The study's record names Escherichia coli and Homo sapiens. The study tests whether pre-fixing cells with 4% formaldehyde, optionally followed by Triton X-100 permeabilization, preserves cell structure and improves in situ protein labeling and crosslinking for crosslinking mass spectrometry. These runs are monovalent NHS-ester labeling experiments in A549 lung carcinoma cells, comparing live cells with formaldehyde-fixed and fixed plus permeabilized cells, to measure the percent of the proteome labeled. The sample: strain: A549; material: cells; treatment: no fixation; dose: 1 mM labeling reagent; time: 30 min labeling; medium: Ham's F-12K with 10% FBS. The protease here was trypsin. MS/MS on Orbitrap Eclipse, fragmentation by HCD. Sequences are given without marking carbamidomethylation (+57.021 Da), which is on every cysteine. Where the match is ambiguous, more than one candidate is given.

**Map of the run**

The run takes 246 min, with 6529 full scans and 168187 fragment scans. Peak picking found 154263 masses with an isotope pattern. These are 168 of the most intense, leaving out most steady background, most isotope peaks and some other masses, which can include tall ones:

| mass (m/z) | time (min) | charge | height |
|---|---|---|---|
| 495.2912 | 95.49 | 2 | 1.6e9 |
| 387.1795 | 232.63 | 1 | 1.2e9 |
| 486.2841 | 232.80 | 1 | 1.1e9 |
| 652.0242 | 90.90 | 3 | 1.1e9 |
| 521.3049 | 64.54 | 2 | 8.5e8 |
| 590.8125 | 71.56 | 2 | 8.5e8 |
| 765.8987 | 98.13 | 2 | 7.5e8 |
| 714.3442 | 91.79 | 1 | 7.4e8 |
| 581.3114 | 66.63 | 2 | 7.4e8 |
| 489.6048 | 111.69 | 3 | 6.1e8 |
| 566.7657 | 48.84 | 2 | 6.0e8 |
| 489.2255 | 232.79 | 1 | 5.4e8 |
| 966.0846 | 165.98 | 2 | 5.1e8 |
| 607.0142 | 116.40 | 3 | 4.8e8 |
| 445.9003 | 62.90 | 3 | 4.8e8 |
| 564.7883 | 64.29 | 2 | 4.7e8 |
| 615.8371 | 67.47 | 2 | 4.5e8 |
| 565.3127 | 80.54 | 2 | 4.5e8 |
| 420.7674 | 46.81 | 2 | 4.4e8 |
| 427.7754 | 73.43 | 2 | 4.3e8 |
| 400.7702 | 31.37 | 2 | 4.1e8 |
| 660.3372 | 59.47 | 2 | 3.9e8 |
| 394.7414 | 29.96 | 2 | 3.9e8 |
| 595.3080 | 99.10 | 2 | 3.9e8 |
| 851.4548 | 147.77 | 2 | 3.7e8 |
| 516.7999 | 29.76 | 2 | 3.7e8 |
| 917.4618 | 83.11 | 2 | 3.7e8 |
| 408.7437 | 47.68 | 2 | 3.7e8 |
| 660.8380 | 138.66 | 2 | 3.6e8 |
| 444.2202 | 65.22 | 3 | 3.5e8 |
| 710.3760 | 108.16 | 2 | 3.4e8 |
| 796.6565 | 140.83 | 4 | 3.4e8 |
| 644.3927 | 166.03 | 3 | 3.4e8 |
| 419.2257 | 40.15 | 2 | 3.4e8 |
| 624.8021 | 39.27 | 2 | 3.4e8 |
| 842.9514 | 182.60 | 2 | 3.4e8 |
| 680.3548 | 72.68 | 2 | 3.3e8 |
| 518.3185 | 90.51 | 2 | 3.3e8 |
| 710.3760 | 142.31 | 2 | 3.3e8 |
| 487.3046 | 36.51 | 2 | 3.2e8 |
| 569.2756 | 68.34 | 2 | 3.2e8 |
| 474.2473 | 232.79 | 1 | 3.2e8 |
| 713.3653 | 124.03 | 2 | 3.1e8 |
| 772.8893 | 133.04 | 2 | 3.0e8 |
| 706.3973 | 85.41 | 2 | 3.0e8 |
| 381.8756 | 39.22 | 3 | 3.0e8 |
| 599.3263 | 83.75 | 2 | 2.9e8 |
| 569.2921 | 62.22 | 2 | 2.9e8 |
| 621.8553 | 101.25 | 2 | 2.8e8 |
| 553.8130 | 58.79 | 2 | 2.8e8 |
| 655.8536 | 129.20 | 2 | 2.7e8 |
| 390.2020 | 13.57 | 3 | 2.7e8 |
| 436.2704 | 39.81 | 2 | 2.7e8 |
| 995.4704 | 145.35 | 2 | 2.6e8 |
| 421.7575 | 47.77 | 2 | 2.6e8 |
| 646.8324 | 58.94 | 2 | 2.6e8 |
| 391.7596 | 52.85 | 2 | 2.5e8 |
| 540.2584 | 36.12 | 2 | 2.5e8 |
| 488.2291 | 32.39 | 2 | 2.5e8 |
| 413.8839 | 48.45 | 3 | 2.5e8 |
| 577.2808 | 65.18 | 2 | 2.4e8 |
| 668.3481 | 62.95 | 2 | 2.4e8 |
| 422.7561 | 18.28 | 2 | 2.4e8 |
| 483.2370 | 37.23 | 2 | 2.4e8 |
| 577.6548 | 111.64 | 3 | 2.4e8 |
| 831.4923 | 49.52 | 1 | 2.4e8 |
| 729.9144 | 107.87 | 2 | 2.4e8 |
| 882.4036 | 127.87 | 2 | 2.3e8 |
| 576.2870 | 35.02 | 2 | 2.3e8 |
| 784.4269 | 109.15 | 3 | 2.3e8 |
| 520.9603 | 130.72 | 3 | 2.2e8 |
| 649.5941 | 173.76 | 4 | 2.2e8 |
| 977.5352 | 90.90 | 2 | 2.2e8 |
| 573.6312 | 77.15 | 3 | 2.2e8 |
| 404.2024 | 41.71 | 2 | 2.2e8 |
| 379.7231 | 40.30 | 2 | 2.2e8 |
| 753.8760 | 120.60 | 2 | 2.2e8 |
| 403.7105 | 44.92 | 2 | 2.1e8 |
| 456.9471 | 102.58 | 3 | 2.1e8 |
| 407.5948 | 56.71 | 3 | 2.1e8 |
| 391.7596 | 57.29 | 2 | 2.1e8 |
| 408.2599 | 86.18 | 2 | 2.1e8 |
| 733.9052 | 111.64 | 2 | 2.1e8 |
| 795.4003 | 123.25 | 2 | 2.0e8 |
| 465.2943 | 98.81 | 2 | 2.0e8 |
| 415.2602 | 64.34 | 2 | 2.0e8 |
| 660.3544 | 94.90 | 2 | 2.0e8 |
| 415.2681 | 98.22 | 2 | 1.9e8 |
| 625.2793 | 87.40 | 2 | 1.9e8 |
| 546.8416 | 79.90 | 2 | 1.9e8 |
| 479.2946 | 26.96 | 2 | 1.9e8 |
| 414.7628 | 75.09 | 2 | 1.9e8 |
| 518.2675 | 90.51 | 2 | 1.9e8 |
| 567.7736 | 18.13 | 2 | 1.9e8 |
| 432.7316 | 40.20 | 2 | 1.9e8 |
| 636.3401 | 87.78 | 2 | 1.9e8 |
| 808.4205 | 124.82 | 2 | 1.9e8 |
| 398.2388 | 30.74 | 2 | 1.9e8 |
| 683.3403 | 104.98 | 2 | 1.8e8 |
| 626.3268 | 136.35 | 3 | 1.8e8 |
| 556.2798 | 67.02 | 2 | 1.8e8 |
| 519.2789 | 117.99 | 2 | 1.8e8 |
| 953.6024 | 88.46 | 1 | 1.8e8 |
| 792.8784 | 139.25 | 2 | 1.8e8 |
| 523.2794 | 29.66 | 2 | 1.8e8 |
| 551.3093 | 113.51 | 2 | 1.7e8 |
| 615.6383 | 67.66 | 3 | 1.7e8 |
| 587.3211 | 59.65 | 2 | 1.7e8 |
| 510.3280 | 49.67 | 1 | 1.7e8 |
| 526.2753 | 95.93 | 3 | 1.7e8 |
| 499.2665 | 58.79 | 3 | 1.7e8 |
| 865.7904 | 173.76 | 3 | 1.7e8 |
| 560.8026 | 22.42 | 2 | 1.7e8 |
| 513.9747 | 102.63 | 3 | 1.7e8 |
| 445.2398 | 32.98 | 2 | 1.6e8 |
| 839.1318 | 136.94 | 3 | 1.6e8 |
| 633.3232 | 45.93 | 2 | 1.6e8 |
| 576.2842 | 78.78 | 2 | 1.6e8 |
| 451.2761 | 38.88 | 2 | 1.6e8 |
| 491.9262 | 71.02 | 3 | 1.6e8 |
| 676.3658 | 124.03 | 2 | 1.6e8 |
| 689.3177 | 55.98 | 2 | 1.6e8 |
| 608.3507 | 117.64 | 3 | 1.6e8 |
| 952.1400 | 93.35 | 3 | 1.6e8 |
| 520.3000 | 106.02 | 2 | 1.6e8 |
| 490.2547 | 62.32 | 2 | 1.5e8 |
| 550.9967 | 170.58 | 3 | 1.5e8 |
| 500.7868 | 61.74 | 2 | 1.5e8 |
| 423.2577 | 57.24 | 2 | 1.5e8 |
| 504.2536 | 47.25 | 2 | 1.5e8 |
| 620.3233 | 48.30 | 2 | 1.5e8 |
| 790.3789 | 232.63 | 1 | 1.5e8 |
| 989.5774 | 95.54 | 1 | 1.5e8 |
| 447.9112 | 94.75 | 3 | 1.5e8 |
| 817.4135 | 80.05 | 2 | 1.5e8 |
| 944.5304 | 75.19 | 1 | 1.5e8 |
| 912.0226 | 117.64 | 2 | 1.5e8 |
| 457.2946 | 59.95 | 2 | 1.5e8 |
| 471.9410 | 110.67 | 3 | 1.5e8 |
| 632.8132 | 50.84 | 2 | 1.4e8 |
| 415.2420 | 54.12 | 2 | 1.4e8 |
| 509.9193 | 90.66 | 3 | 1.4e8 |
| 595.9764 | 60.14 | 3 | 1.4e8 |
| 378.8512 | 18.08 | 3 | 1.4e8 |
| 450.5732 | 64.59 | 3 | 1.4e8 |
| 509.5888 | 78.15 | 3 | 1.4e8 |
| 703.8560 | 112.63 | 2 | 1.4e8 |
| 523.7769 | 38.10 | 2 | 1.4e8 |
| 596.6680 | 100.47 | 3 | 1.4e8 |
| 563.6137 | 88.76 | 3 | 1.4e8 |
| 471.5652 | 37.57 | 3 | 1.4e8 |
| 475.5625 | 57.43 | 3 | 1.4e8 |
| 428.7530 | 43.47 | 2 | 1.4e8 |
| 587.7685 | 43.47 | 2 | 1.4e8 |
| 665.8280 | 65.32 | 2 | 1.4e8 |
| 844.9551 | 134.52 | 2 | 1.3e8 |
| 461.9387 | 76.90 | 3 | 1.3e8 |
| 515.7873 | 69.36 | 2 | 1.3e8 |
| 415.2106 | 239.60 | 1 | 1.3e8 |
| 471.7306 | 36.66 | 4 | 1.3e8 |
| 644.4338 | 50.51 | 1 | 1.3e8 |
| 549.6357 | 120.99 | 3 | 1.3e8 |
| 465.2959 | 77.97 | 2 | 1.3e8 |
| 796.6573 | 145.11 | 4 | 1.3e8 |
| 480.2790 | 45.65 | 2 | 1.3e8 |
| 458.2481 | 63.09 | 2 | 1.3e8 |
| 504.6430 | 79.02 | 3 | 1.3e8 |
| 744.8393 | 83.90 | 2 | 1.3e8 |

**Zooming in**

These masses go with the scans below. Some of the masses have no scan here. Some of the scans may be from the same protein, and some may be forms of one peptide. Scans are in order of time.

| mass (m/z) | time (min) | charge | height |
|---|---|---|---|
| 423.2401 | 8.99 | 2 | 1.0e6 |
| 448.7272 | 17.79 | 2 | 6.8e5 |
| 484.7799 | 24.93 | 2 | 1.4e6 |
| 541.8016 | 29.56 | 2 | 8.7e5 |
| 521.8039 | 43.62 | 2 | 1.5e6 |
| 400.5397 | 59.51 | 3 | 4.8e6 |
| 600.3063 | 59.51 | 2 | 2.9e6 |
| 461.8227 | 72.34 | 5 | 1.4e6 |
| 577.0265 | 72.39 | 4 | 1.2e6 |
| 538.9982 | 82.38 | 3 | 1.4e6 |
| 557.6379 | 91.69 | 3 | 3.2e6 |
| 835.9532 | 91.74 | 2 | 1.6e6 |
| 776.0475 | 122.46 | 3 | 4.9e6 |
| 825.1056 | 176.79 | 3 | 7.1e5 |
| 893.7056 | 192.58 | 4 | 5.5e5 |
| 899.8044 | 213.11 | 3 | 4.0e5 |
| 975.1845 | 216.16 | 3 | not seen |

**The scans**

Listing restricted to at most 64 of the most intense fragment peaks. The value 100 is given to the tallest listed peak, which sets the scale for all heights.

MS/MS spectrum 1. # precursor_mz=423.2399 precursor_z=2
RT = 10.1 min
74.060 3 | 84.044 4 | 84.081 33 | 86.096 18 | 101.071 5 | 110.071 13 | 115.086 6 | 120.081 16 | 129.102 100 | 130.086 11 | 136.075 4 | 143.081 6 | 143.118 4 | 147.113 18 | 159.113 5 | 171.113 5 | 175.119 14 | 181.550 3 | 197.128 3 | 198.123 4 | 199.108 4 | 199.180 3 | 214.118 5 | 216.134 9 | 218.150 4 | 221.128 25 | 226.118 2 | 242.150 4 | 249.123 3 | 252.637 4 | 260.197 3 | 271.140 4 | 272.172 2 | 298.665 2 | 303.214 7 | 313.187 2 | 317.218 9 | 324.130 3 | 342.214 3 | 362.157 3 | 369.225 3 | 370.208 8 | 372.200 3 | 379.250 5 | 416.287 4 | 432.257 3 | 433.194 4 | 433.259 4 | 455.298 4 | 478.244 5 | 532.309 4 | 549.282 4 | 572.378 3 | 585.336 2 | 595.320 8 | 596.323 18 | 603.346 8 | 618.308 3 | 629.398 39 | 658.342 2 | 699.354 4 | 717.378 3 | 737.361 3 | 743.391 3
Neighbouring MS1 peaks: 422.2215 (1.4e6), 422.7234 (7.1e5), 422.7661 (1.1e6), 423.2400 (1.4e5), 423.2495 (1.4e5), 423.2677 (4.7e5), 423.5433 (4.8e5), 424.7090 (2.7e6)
Peptide candidates:
- KVGDDIAK (possible)
Identified fragments: y1 at 147.113; y2 at 218.150; y6 at 618.308; y7 at 717.378; y1-H2O at 129.102; y1-NH3 at 130.086; b5-H2O++ at 249.123; immonium K-NH3 at 84.081; immonium L/I at 86.096

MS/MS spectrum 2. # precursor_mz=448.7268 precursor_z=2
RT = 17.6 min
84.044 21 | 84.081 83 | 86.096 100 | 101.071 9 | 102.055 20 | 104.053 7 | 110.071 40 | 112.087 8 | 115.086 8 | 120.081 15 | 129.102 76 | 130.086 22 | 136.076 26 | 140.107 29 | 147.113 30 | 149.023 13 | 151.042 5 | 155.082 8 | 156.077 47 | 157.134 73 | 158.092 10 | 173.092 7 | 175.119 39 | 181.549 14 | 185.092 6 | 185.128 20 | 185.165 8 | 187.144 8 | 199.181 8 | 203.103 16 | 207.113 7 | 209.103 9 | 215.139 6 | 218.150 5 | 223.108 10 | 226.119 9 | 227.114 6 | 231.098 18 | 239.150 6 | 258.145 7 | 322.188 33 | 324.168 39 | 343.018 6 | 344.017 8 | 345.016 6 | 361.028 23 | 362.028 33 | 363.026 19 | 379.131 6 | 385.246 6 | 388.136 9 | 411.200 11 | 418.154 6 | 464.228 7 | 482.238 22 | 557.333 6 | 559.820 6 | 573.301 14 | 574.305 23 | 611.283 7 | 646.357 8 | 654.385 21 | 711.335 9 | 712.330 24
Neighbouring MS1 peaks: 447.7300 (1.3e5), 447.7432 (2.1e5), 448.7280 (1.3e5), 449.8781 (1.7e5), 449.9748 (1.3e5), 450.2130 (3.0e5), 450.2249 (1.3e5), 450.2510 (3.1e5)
Peptide candidates:
- AITEASPAH (confident)
Identified fragments: y1 at 156.077; y2 at 227.114; y3 at 324.168; y4 at 411.200; y5 at 482.238; y6 at 611.283; y7 at 712.330; b2 at 185.128; y2-H2O at 209.103; y5-H2O at 464.228; a2 at 157.134; immonium E-H2O at 84.044; immonium L/I at 86.096; immonium E at 102.055; immonium H at 110.071

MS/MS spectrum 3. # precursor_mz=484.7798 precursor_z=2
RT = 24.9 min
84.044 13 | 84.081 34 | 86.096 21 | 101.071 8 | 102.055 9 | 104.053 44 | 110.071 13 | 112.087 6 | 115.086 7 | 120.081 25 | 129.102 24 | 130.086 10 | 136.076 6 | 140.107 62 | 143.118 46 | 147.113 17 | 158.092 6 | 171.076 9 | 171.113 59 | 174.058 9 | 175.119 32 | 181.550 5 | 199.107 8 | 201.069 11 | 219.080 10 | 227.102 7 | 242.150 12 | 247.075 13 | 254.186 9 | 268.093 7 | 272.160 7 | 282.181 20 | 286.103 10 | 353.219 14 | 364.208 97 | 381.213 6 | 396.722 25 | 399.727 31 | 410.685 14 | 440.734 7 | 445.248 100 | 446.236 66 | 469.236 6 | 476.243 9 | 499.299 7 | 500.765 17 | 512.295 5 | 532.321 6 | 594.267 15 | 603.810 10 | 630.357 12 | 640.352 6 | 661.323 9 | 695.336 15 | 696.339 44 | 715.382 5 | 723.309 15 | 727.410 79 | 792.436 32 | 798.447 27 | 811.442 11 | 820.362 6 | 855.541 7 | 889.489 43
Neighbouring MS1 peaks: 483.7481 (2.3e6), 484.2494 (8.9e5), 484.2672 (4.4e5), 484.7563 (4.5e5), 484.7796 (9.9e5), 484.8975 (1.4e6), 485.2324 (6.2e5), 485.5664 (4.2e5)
Peptide candidates:
- AVAPK(+56.03)PSSR (probable)
Identified fragments: y1 at 175.119; y4 at 446.236; y5 at 630.357; y6 at 727.410; y6++ at 364.208; y7 at 798.447; y7++ at 399.727; b2 at 171.113; b3 at 242.150; y1-NH3 at 158.092; a2 at 143.118; int(APK(+56.03)) at 353.219; immonium R-NH3 at 112.087

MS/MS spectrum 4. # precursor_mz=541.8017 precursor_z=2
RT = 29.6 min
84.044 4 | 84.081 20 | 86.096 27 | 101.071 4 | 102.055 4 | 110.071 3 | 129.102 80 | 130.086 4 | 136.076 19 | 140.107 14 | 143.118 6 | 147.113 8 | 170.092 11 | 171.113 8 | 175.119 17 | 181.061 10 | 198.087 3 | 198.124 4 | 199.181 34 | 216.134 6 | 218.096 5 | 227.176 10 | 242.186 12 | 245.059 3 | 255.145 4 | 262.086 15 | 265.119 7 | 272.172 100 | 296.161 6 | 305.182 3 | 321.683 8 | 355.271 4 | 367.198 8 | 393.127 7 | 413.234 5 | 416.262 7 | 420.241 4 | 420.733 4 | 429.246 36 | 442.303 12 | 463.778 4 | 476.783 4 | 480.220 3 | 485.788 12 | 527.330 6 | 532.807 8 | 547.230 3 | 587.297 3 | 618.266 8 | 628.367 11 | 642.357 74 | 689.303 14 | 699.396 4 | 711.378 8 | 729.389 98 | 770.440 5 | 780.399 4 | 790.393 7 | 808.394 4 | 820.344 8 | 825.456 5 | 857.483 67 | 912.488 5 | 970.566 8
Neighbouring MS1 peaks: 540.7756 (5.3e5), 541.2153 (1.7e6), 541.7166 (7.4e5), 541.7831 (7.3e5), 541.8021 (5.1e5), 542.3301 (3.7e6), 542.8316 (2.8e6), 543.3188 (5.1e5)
Peptide candidates:
- AVSPSNPK(+56.03)AR (possible)
Identified fragments: y1 at 175.119; y4 at 527.330; y7 at 825.456; y7++ at 413.234; y8 at 912.488; b2 at 171.113; y6-NH3 at 711.378; a2 at 143.118

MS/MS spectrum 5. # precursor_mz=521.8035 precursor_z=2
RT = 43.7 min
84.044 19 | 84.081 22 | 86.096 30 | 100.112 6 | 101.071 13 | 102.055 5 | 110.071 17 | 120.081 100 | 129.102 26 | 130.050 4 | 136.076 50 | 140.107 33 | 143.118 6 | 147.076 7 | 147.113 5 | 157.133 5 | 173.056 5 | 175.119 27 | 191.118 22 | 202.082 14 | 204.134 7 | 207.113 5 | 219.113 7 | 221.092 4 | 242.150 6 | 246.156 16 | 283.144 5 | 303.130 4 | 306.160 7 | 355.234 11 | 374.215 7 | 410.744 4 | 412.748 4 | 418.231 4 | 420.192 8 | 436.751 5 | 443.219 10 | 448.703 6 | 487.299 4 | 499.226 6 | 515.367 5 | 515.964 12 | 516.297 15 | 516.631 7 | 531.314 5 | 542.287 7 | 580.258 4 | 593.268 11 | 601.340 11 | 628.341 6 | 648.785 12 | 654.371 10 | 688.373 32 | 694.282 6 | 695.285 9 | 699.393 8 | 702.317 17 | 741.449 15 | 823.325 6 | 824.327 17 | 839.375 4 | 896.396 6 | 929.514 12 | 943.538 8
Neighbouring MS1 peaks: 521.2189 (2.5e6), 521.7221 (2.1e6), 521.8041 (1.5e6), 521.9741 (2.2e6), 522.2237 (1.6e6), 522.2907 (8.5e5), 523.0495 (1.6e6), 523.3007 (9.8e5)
Peptide candidates:
- LGK(+56.03)SNIQAR (probable)
Identified fragments: y1 at 175.119; y2 at 246.156; y3 at 374.215; y4 at 487.299; y5 at 601.340; y6 at 688.373; y7++ at 436.751; y8 at 929.514; b3 at 355.234; a2 at 143.118; immonium Q-NH3 at 84.044; immonium L/I at 86.096; immonium Q at 101.071

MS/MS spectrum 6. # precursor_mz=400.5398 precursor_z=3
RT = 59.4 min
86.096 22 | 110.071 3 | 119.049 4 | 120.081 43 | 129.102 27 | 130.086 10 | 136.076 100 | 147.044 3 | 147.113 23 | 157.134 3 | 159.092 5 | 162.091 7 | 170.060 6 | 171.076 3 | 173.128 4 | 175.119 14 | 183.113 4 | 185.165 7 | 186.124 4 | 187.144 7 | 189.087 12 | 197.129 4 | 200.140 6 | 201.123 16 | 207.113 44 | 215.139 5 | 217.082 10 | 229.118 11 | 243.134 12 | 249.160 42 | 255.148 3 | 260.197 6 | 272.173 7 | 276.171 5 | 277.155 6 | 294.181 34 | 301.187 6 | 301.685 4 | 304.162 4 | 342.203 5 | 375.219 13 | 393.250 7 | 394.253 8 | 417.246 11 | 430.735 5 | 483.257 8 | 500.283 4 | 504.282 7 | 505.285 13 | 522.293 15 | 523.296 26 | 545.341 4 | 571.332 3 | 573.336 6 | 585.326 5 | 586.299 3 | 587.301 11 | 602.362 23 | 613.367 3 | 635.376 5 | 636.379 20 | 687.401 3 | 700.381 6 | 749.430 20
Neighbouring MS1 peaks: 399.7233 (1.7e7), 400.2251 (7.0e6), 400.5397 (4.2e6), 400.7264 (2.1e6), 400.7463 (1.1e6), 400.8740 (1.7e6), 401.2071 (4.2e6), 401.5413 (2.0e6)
Peptide candidates:
- SFSEFGKLER (confident)
Identified fragments: y1 at 175.119; y2 at 304.162; y3 at 417.246; y4 at 545.341; y5 at 602.362; y5++ at 301.685; y6 at 749.430; y6++ at 375.219; y8++ at 483.257; y7-H2O++ at 430.735; a2 at 207.113; immonium L/I at 86.096; immonium F at 120.081

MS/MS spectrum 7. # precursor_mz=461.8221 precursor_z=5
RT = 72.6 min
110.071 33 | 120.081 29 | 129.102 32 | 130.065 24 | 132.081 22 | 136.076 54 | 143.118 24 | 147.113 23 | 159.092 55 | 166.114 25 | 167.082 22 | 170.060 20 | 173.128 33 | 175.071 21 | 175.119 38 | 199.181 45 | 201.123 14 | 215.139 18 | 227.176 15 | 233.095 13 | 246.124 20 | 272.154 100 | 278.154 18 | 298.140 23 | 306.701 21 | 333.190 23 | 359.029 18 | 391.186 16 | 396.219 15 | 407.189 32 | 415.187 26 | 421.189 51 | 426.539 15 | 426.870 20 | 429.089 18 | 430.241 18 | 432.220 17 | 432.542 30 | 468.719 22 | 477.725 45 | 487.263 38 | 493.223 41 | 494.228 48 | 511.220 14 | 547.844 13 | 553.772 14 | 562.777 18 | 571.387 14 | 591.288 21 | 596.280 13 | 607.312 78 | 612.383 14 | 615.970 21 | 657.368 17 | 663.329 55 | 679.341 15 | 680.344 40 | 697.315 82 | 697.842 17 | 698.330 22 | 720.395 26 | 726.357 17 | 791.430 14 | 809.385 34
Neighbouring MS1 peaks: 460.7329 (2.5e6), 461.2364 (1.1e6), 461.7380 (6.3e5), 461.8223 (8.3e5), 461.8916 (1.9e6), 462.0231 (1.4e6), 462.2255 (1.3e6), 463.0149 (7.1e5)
Peptide candidates:
- WSWGGSLHGSPSIHSADPDRR (probable)
Identified fragments: y1 at 175.119; y2++ at 166.114; y4++ at 272.154; y13++ at 697.842; y18+++ at 615.970; y8-NH3++ at 468.719; a2 at 246.124; immonium H at 110.071; immonium W at 159.092

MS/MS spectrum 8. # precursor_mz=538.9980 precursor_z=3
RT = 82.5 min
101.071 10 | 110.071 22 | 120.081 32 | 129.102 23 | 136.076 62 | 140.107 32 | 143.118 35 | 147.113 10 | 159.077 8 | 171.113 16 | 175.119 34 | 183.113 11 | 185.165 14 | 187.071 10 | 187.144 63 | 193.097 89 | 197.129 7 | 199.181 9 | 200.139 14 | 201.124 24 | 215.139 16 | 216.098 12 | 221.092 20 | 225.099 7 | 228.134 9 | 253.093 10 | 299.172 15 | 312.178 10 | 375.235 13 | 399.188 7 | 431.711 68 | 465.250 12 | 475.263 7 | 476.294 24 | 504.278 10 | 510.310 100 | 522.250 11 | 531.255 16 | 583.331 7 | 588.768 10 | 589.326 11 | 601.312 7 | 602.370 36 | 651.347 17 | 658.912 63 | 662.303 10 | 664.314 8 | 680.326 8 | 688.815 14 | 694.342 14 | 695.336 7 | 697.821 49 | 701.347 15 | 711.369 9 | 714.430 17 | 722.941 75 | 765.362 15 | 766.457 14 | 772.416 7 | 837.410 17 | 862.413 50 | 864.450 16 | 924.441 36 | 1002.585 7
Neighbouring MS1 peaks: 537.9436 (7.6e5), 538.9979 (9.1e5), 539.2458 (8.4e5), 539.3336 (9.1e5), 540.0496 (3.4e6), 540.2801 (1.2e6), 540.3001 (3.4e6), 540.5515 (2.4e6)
Peptide candidates:
- AVQLK(+56.03)PRPPQGLVR (possible)
Identified fragments: y1 at 175.119; y7 at 766.457; y9++ at 510.310; y10++ at 602.370; y11++ at 658.912; y12++ at 722.941; b2 at 171.113; b3 at 299.172; y9-NH3 at 1002.585; y12-NH3++ at 714.430; a2 at 143.118; immonium Q at 101.071

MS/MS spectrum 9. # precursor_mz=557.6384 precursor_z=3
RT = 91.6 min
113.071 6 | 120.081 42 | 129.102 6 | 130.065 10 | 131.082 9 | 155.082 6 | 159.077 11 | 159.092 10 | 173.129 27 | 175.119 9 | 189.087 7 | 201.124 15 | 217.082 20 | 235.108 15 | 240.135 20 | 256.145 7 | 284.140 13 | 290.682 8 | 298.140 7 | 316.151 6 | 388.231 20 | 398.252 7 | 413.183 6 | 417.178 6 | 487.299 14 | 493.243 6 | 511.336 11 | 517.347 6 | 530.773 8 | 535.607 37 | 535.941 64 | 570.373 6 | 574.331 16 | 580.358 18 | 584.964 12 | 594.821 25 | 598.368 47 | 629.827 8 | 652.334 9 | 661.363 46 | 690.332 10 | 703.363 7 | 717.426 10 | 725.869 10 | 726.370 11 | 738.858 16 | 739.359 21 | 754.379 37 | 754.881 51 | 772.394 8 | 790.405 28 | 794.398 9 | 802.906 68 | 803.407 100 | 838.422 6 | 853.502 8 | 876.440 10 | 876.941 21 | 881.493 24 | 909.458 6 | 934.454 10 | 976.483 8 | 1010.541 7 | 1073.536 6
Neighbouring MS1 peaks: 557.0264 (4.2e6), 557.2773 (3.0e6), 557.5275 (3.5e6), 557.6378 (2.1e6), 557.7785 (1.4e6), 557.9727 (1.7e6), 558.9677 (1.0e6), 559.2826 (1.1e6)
Peptide candidates:
- RLQLSPWESSVVNR (confident)
Identified fragments: y1 at 175.119; y3 at 388.231; y4 at 487.299; y5 at 574.331; y6 at 661.363; y7 at 790.405; y8 at 976.483; y9 at 1073.536; b3 at 398.252; b4 at 511.336; b5 at 598.368; b7 at 881.493; b8 at 1010.541; y7-H2O at 772.394; b5-H2O at 580.358; b5-H2O++ at 290.682; a5 at 570.373; a7 at 853.502; int(PWE) at 413.183; immonium W at 159.092

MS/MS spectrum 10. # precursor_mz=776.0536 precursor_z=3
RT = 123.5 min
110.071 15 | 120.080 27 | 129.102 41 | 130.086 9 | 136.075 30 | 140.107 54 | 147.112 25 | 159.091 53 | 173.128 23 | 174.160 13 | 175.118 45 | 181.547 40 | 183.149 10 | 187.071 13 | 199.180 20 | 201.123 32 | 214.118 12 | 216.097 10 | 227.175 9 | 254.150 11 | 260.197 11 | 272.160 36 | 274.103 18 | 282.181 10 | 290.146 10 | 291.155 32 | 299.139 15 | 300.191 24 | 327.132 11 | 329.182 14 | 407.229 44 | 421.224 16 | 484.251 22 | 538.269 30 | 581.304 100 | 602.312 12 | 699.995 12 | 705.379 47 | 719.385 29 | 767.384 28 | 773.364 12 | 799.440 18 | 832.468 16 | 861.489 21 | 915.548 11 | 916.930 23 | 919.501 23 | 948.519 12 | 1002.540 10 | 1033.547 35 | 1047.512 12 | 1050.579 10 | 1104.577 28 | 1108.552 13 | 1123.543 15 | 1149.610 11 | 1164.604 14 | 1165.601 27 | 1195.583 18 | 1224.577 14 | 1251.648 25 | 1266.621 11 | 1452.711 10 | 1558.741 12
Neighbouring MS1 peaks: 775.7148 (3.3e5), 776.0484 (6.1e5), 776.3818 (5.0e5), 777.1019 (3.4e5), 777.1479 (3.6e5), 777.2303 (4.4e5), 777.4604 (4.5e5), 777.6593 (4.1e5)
Peptide candidates:
- SK(+56.03)STAALSGEAASCSPIIMPYK via the M+1 peak (possible)
Identified fragments: y1 at 147.112; y3 at 407.229; y4 at 538.269; y7 at 861.489; y8 at 948.519; y9 at 1108.552; y10 at 1195.583; y11 at 1266.621; b2 at 272.160; b6 at 602.312; y1-H2O at 129.102; y1-NH3 at 130.086; b2-H2O at 254.150; b9-H2O++ at 421.224; int(SGE) at 274.103; int(ALSG) at 329.182; immonium Y at 136.075

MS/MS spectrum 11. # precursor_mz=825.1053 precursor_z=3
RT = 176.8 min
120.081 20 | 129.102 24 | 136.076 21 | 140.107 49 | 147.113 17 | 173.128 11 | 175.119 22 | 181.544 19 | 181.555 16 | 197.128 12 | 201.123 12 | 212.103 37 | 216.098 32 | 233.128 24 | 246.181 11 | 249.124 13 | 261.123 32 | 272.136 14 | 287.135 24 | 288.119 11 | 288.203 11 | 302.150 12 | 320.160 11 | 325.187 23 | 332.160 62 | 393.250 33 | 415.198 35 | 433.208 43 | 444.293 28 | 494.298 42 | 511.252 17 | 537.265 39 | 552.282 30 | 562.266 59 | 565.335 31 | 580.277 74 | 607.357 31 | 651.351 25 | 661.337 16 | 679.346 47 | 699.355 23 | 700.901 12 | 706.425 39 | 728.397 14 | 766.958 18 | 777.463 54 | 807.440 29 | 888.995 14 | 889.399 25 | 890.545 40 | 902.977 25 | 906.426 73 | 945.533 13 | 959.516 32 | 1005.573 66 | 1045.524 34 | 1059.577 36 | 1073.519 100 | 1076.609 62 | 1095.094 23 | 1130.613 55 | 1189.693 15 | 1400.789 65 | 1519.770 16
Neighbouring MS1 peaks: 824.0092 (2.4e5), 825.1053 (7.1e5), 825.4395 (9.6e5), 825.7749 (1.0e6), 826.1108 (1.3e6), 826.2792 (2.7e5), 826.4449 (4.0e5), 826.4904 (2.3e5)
Peptide candidates:
- DRPFMGGQK(+56.03)PNLADLAVYGVLR (probable)
Identified fragments: y1 at 175.119; y2 at 288.203; y4 at 444.293; y5 at 607.357; y6 at 706.425; y7 at 777.463; y8 at 890.545; y9 at 1005.573; y10 at 1076.609; y11 at 1189.693; y13 at 1400.789; y13++ at 700.901; b2 at 272.136; b8 at 889.399; b9 at 1073.519; b9++ at 537.265; b12++ at 699.355; y10-NH3 at 1059.577; a9 at 1045.524; int(VYG) at 320.160; int(PNL) at 325.187; int(PNLAD) at 511.252; immonium F at 120.081; immonium Y at 136.076

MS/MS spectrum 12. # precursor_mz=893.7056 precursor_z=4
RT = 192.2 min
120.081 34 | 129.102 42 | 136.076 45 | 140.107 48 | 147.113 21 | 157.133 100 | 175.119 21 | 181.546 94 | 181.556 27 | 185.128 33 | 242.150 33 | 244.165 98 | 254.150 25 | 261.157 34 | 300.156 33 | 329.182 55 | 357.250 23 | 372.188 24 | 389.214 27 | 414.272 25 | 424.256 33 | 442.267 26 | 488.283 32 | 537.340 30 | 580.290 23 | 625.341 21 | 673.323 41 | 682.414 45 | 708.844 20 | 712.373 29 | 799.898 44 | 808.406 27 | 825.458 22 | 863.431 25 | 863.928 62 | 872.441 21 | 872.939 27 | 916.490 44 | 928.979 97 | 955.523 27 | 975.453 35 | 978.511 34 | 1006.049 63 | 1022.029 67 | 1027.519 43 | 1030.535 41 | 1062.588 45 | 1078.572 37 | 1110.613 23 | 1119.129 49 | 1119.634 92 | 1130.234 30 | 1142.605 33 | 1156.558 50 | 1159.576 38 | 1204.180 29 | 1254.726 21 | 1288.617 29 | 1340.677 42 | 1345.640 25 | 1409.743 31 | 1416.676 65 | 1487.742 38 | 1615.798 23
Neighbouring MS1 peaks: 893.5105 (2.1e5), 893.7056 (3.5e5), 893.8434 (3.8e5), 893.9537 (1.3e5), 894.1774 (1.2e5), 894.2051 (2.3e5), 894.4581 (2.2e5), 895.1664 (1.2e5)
Peptide candidates:
- AIDALREFNEEGALSVLQQFK(+56.03)ESDLSHVQNK (probable)
Identified fragments: y1 at 147.113; y2 at 261.157; y3 at 389.214; y4 at 488.283; y5 at 625.341; y6 at 712.373; y7 at 825.458; y9 at 1027.519; y10 at 1156.558; y11 at 1340.677; y12 at 1487.742; y13 at 1615.798; y13++ at 808.406; y14++ at 872.441; y15++ at 928.979; y16++ at 978.511; y17++ at 1022.029; y18++ at 1078.572; y20++ at 1142.605; b2 at 185.128; b3 at 300.156; b8 at 916.490; b9 at 1030.535; b10 at 1159.576; b10++ at 580.290; b11 at 1288.617; b12 at 1345.640; b12++ at 673.323; b13 at 1416.676; b13++ at 708.844; y1-H2O at 129.102; y3-NH3 at 372.188; y14-H2O++ at 863.431; y14-NH3++ at 863.928; b15-H2O++ at 799.898; a2 at 157.133; int(LQ) at 242.150; int(GALS) at 329.182; immonium F at 120.081; y14++ iso1 at 872.939

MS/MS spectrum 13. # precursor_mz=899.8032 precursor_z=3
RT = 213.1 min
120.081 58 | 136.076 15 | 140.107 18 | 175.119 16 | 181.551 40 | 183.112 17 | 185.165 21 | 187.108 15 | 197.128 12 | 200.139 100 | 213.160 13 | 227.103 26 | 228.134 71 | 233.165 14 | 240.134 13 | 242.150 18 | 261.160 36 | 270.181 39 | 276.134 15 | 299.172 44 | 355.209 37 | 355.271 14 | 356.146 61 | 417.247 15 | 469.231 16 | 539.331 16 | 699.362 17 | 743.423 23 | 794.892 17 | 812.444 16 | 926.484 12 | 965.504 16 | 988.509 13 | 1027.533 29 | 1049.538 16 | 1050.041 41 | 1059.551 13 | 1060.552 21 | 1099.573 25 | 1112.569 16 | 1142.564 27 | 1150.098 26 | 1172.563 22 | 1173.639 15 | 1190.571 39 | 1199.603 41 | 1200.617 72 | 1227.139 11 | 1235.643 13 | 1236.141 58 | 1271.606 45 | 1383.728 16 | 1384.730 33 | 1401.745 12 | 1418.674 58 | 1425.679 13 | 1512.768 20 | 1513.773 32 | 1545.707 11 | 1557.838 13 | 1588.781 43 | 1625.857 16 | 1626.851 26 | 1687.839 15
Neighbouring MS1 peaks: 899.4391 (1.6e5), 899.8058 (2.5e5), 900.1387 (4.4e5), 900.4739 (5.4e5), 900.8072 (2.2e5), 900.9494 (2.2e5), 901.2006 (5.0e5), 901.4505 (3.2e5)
Peptide candidates:
- NLATTVTEEILEK(+56.03)SFSEFGKLER (probable)
Identified fragments: y1 at 175.119; y3 at 417.247; y8 at 965.504; y9 at 1112.569; y10 at 1199.603; y11 at 1383.728; y12 at 1512.768; y13 at 1625.857; y17++ at 1049.538; y21++ at 1235.643; b2 at 228.134; b3 at 299.172; a2 at 200.139; immonium F at 120.081; y12 iso1 at 1513.773; y13 iso1 at 1626.851

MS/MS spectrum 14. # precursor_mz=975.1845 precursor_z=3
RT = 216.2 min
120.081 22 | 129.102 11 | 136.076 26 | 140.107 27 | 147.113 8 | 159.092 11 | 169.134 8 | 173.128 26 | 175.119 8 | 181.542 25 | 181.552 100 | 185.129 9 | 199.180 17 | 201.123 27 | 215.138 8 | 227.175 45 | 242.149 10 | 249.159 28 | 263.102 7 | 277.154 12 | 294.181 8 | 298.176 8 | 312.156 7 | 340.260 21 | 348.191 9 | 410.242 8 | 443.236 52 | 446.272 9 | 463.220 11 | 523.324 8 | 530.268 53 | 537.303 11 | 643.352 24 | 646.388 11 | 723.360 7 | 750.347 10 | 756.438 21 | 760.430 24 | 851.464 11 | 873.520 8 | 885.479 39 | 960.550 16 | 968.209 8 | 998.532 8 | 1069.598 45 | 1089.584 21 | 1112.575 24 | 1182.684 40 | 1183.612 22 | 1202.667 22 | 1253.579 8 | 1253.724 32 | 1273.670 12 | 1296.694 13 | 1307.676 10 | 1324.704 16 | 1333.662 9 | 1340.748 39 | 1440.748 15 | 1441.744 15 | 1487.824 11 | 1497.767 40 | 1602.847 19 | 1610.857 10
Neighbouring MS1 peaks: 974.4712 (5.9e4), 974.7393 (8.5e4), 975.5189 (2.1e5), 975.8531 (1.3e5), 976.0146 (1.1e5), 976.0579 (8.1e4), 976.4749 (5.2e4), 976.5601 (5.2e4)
Peptide candidates:
- YITGTDILDMKLEDILESINSIK(+56.03)SR (unlikely)
Identified fragments: y1 at 175.119; y3 at 446.272; y5 at 646.388; y6 at 760.430; y7 at 873.520; y8 at 960.550; y9 at 1089.584; y10 at 1202.667; y22++ at 1273.670; b2 at 277.154; a2 at 249.159; immonium Y at 136.076

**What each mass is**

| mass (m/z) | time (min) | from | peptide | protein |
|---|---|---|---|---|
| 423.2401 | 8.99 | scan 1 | KVGDDIAK (only a guess) | RPL12, if the peptide is right |
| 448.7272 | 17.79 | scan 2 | AITEASPAH | PTGES2 |
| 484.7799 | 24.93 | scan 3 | AVAPK(+56.03)PSSR | NDUFS7 |
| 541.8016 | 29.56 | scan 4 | AVSPSNPK(+56.03)AR (only a guess) | MAP7, if the peptide is right |
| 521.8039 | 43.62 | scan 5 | LGK(+56.03)SNIQAR | CHTOP |
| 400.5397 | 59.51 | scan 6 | SFSEFGKLER | HNRNPR |
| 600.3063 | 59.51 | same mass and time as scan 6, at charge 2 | SFSEFGKLER | HNRNPR |
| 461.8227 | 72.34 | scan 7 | WSWGGSLHGSPSIHSADPDRR | MAP7 |
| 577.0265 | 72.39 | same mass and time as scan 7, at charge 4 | WSWGGSLHGSPSIHSADPDRR | MAP7 |
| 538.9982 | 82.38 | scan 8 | AVQLK(+56.03)PRPPQGLVR (only a guess) | MOGS, if the peptide is right |
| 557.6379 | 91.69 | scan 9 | RLQLSPWESSVVNR | MAP7 |
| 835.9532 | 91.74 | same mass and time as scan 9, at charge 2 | RLQLSPWESSVVNR | MAP7 |
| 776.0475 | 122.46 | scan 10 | SK(+56.03)STAALSGEAASCSPIIMPYK via the M+1 peak (only a guess) | MAP7, if the peptide is right |
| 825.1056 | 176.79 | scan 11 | DRPFMGGQK(+56.03)PNLADLAVYGVLR | PTGES2 |
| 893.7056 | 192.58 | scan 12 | AIDALREFNEEGALSVLQQFK(+56.03)ESDLSHVQNK | HNRNPR |
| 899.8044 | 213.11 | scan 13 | NLATTVTEEILEK(+56.03)SFSEFGKLER | HNRNPR |
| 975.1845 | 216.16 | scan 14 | YITGTDILDMKLEDILESINSIK(+56.03)SR (only a guess) | TMED5, if the peptide is right |

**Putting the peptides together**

- Scans 2 and 11: 2 peptides of Prostaglandin E synthase 2 (PTGES2, Q9H7Z7). These scans cover residues 321-342 and 369-377 of its 377 residues.
- Scans 6, 12 and 13: 3 peptides of Heterogeneous nuclear ribonucleoprotein R (HNRNPR, O43390). These scans cover residues 64-94 and 347-369 of its 633 residues.
- Scans 7 and 9: 2 peptides of Ensconsin (MAP7, Q14244). These scans cover residues 160-180 and 215-228 of its 749 residues. Scans 4 and 10 may belong here too.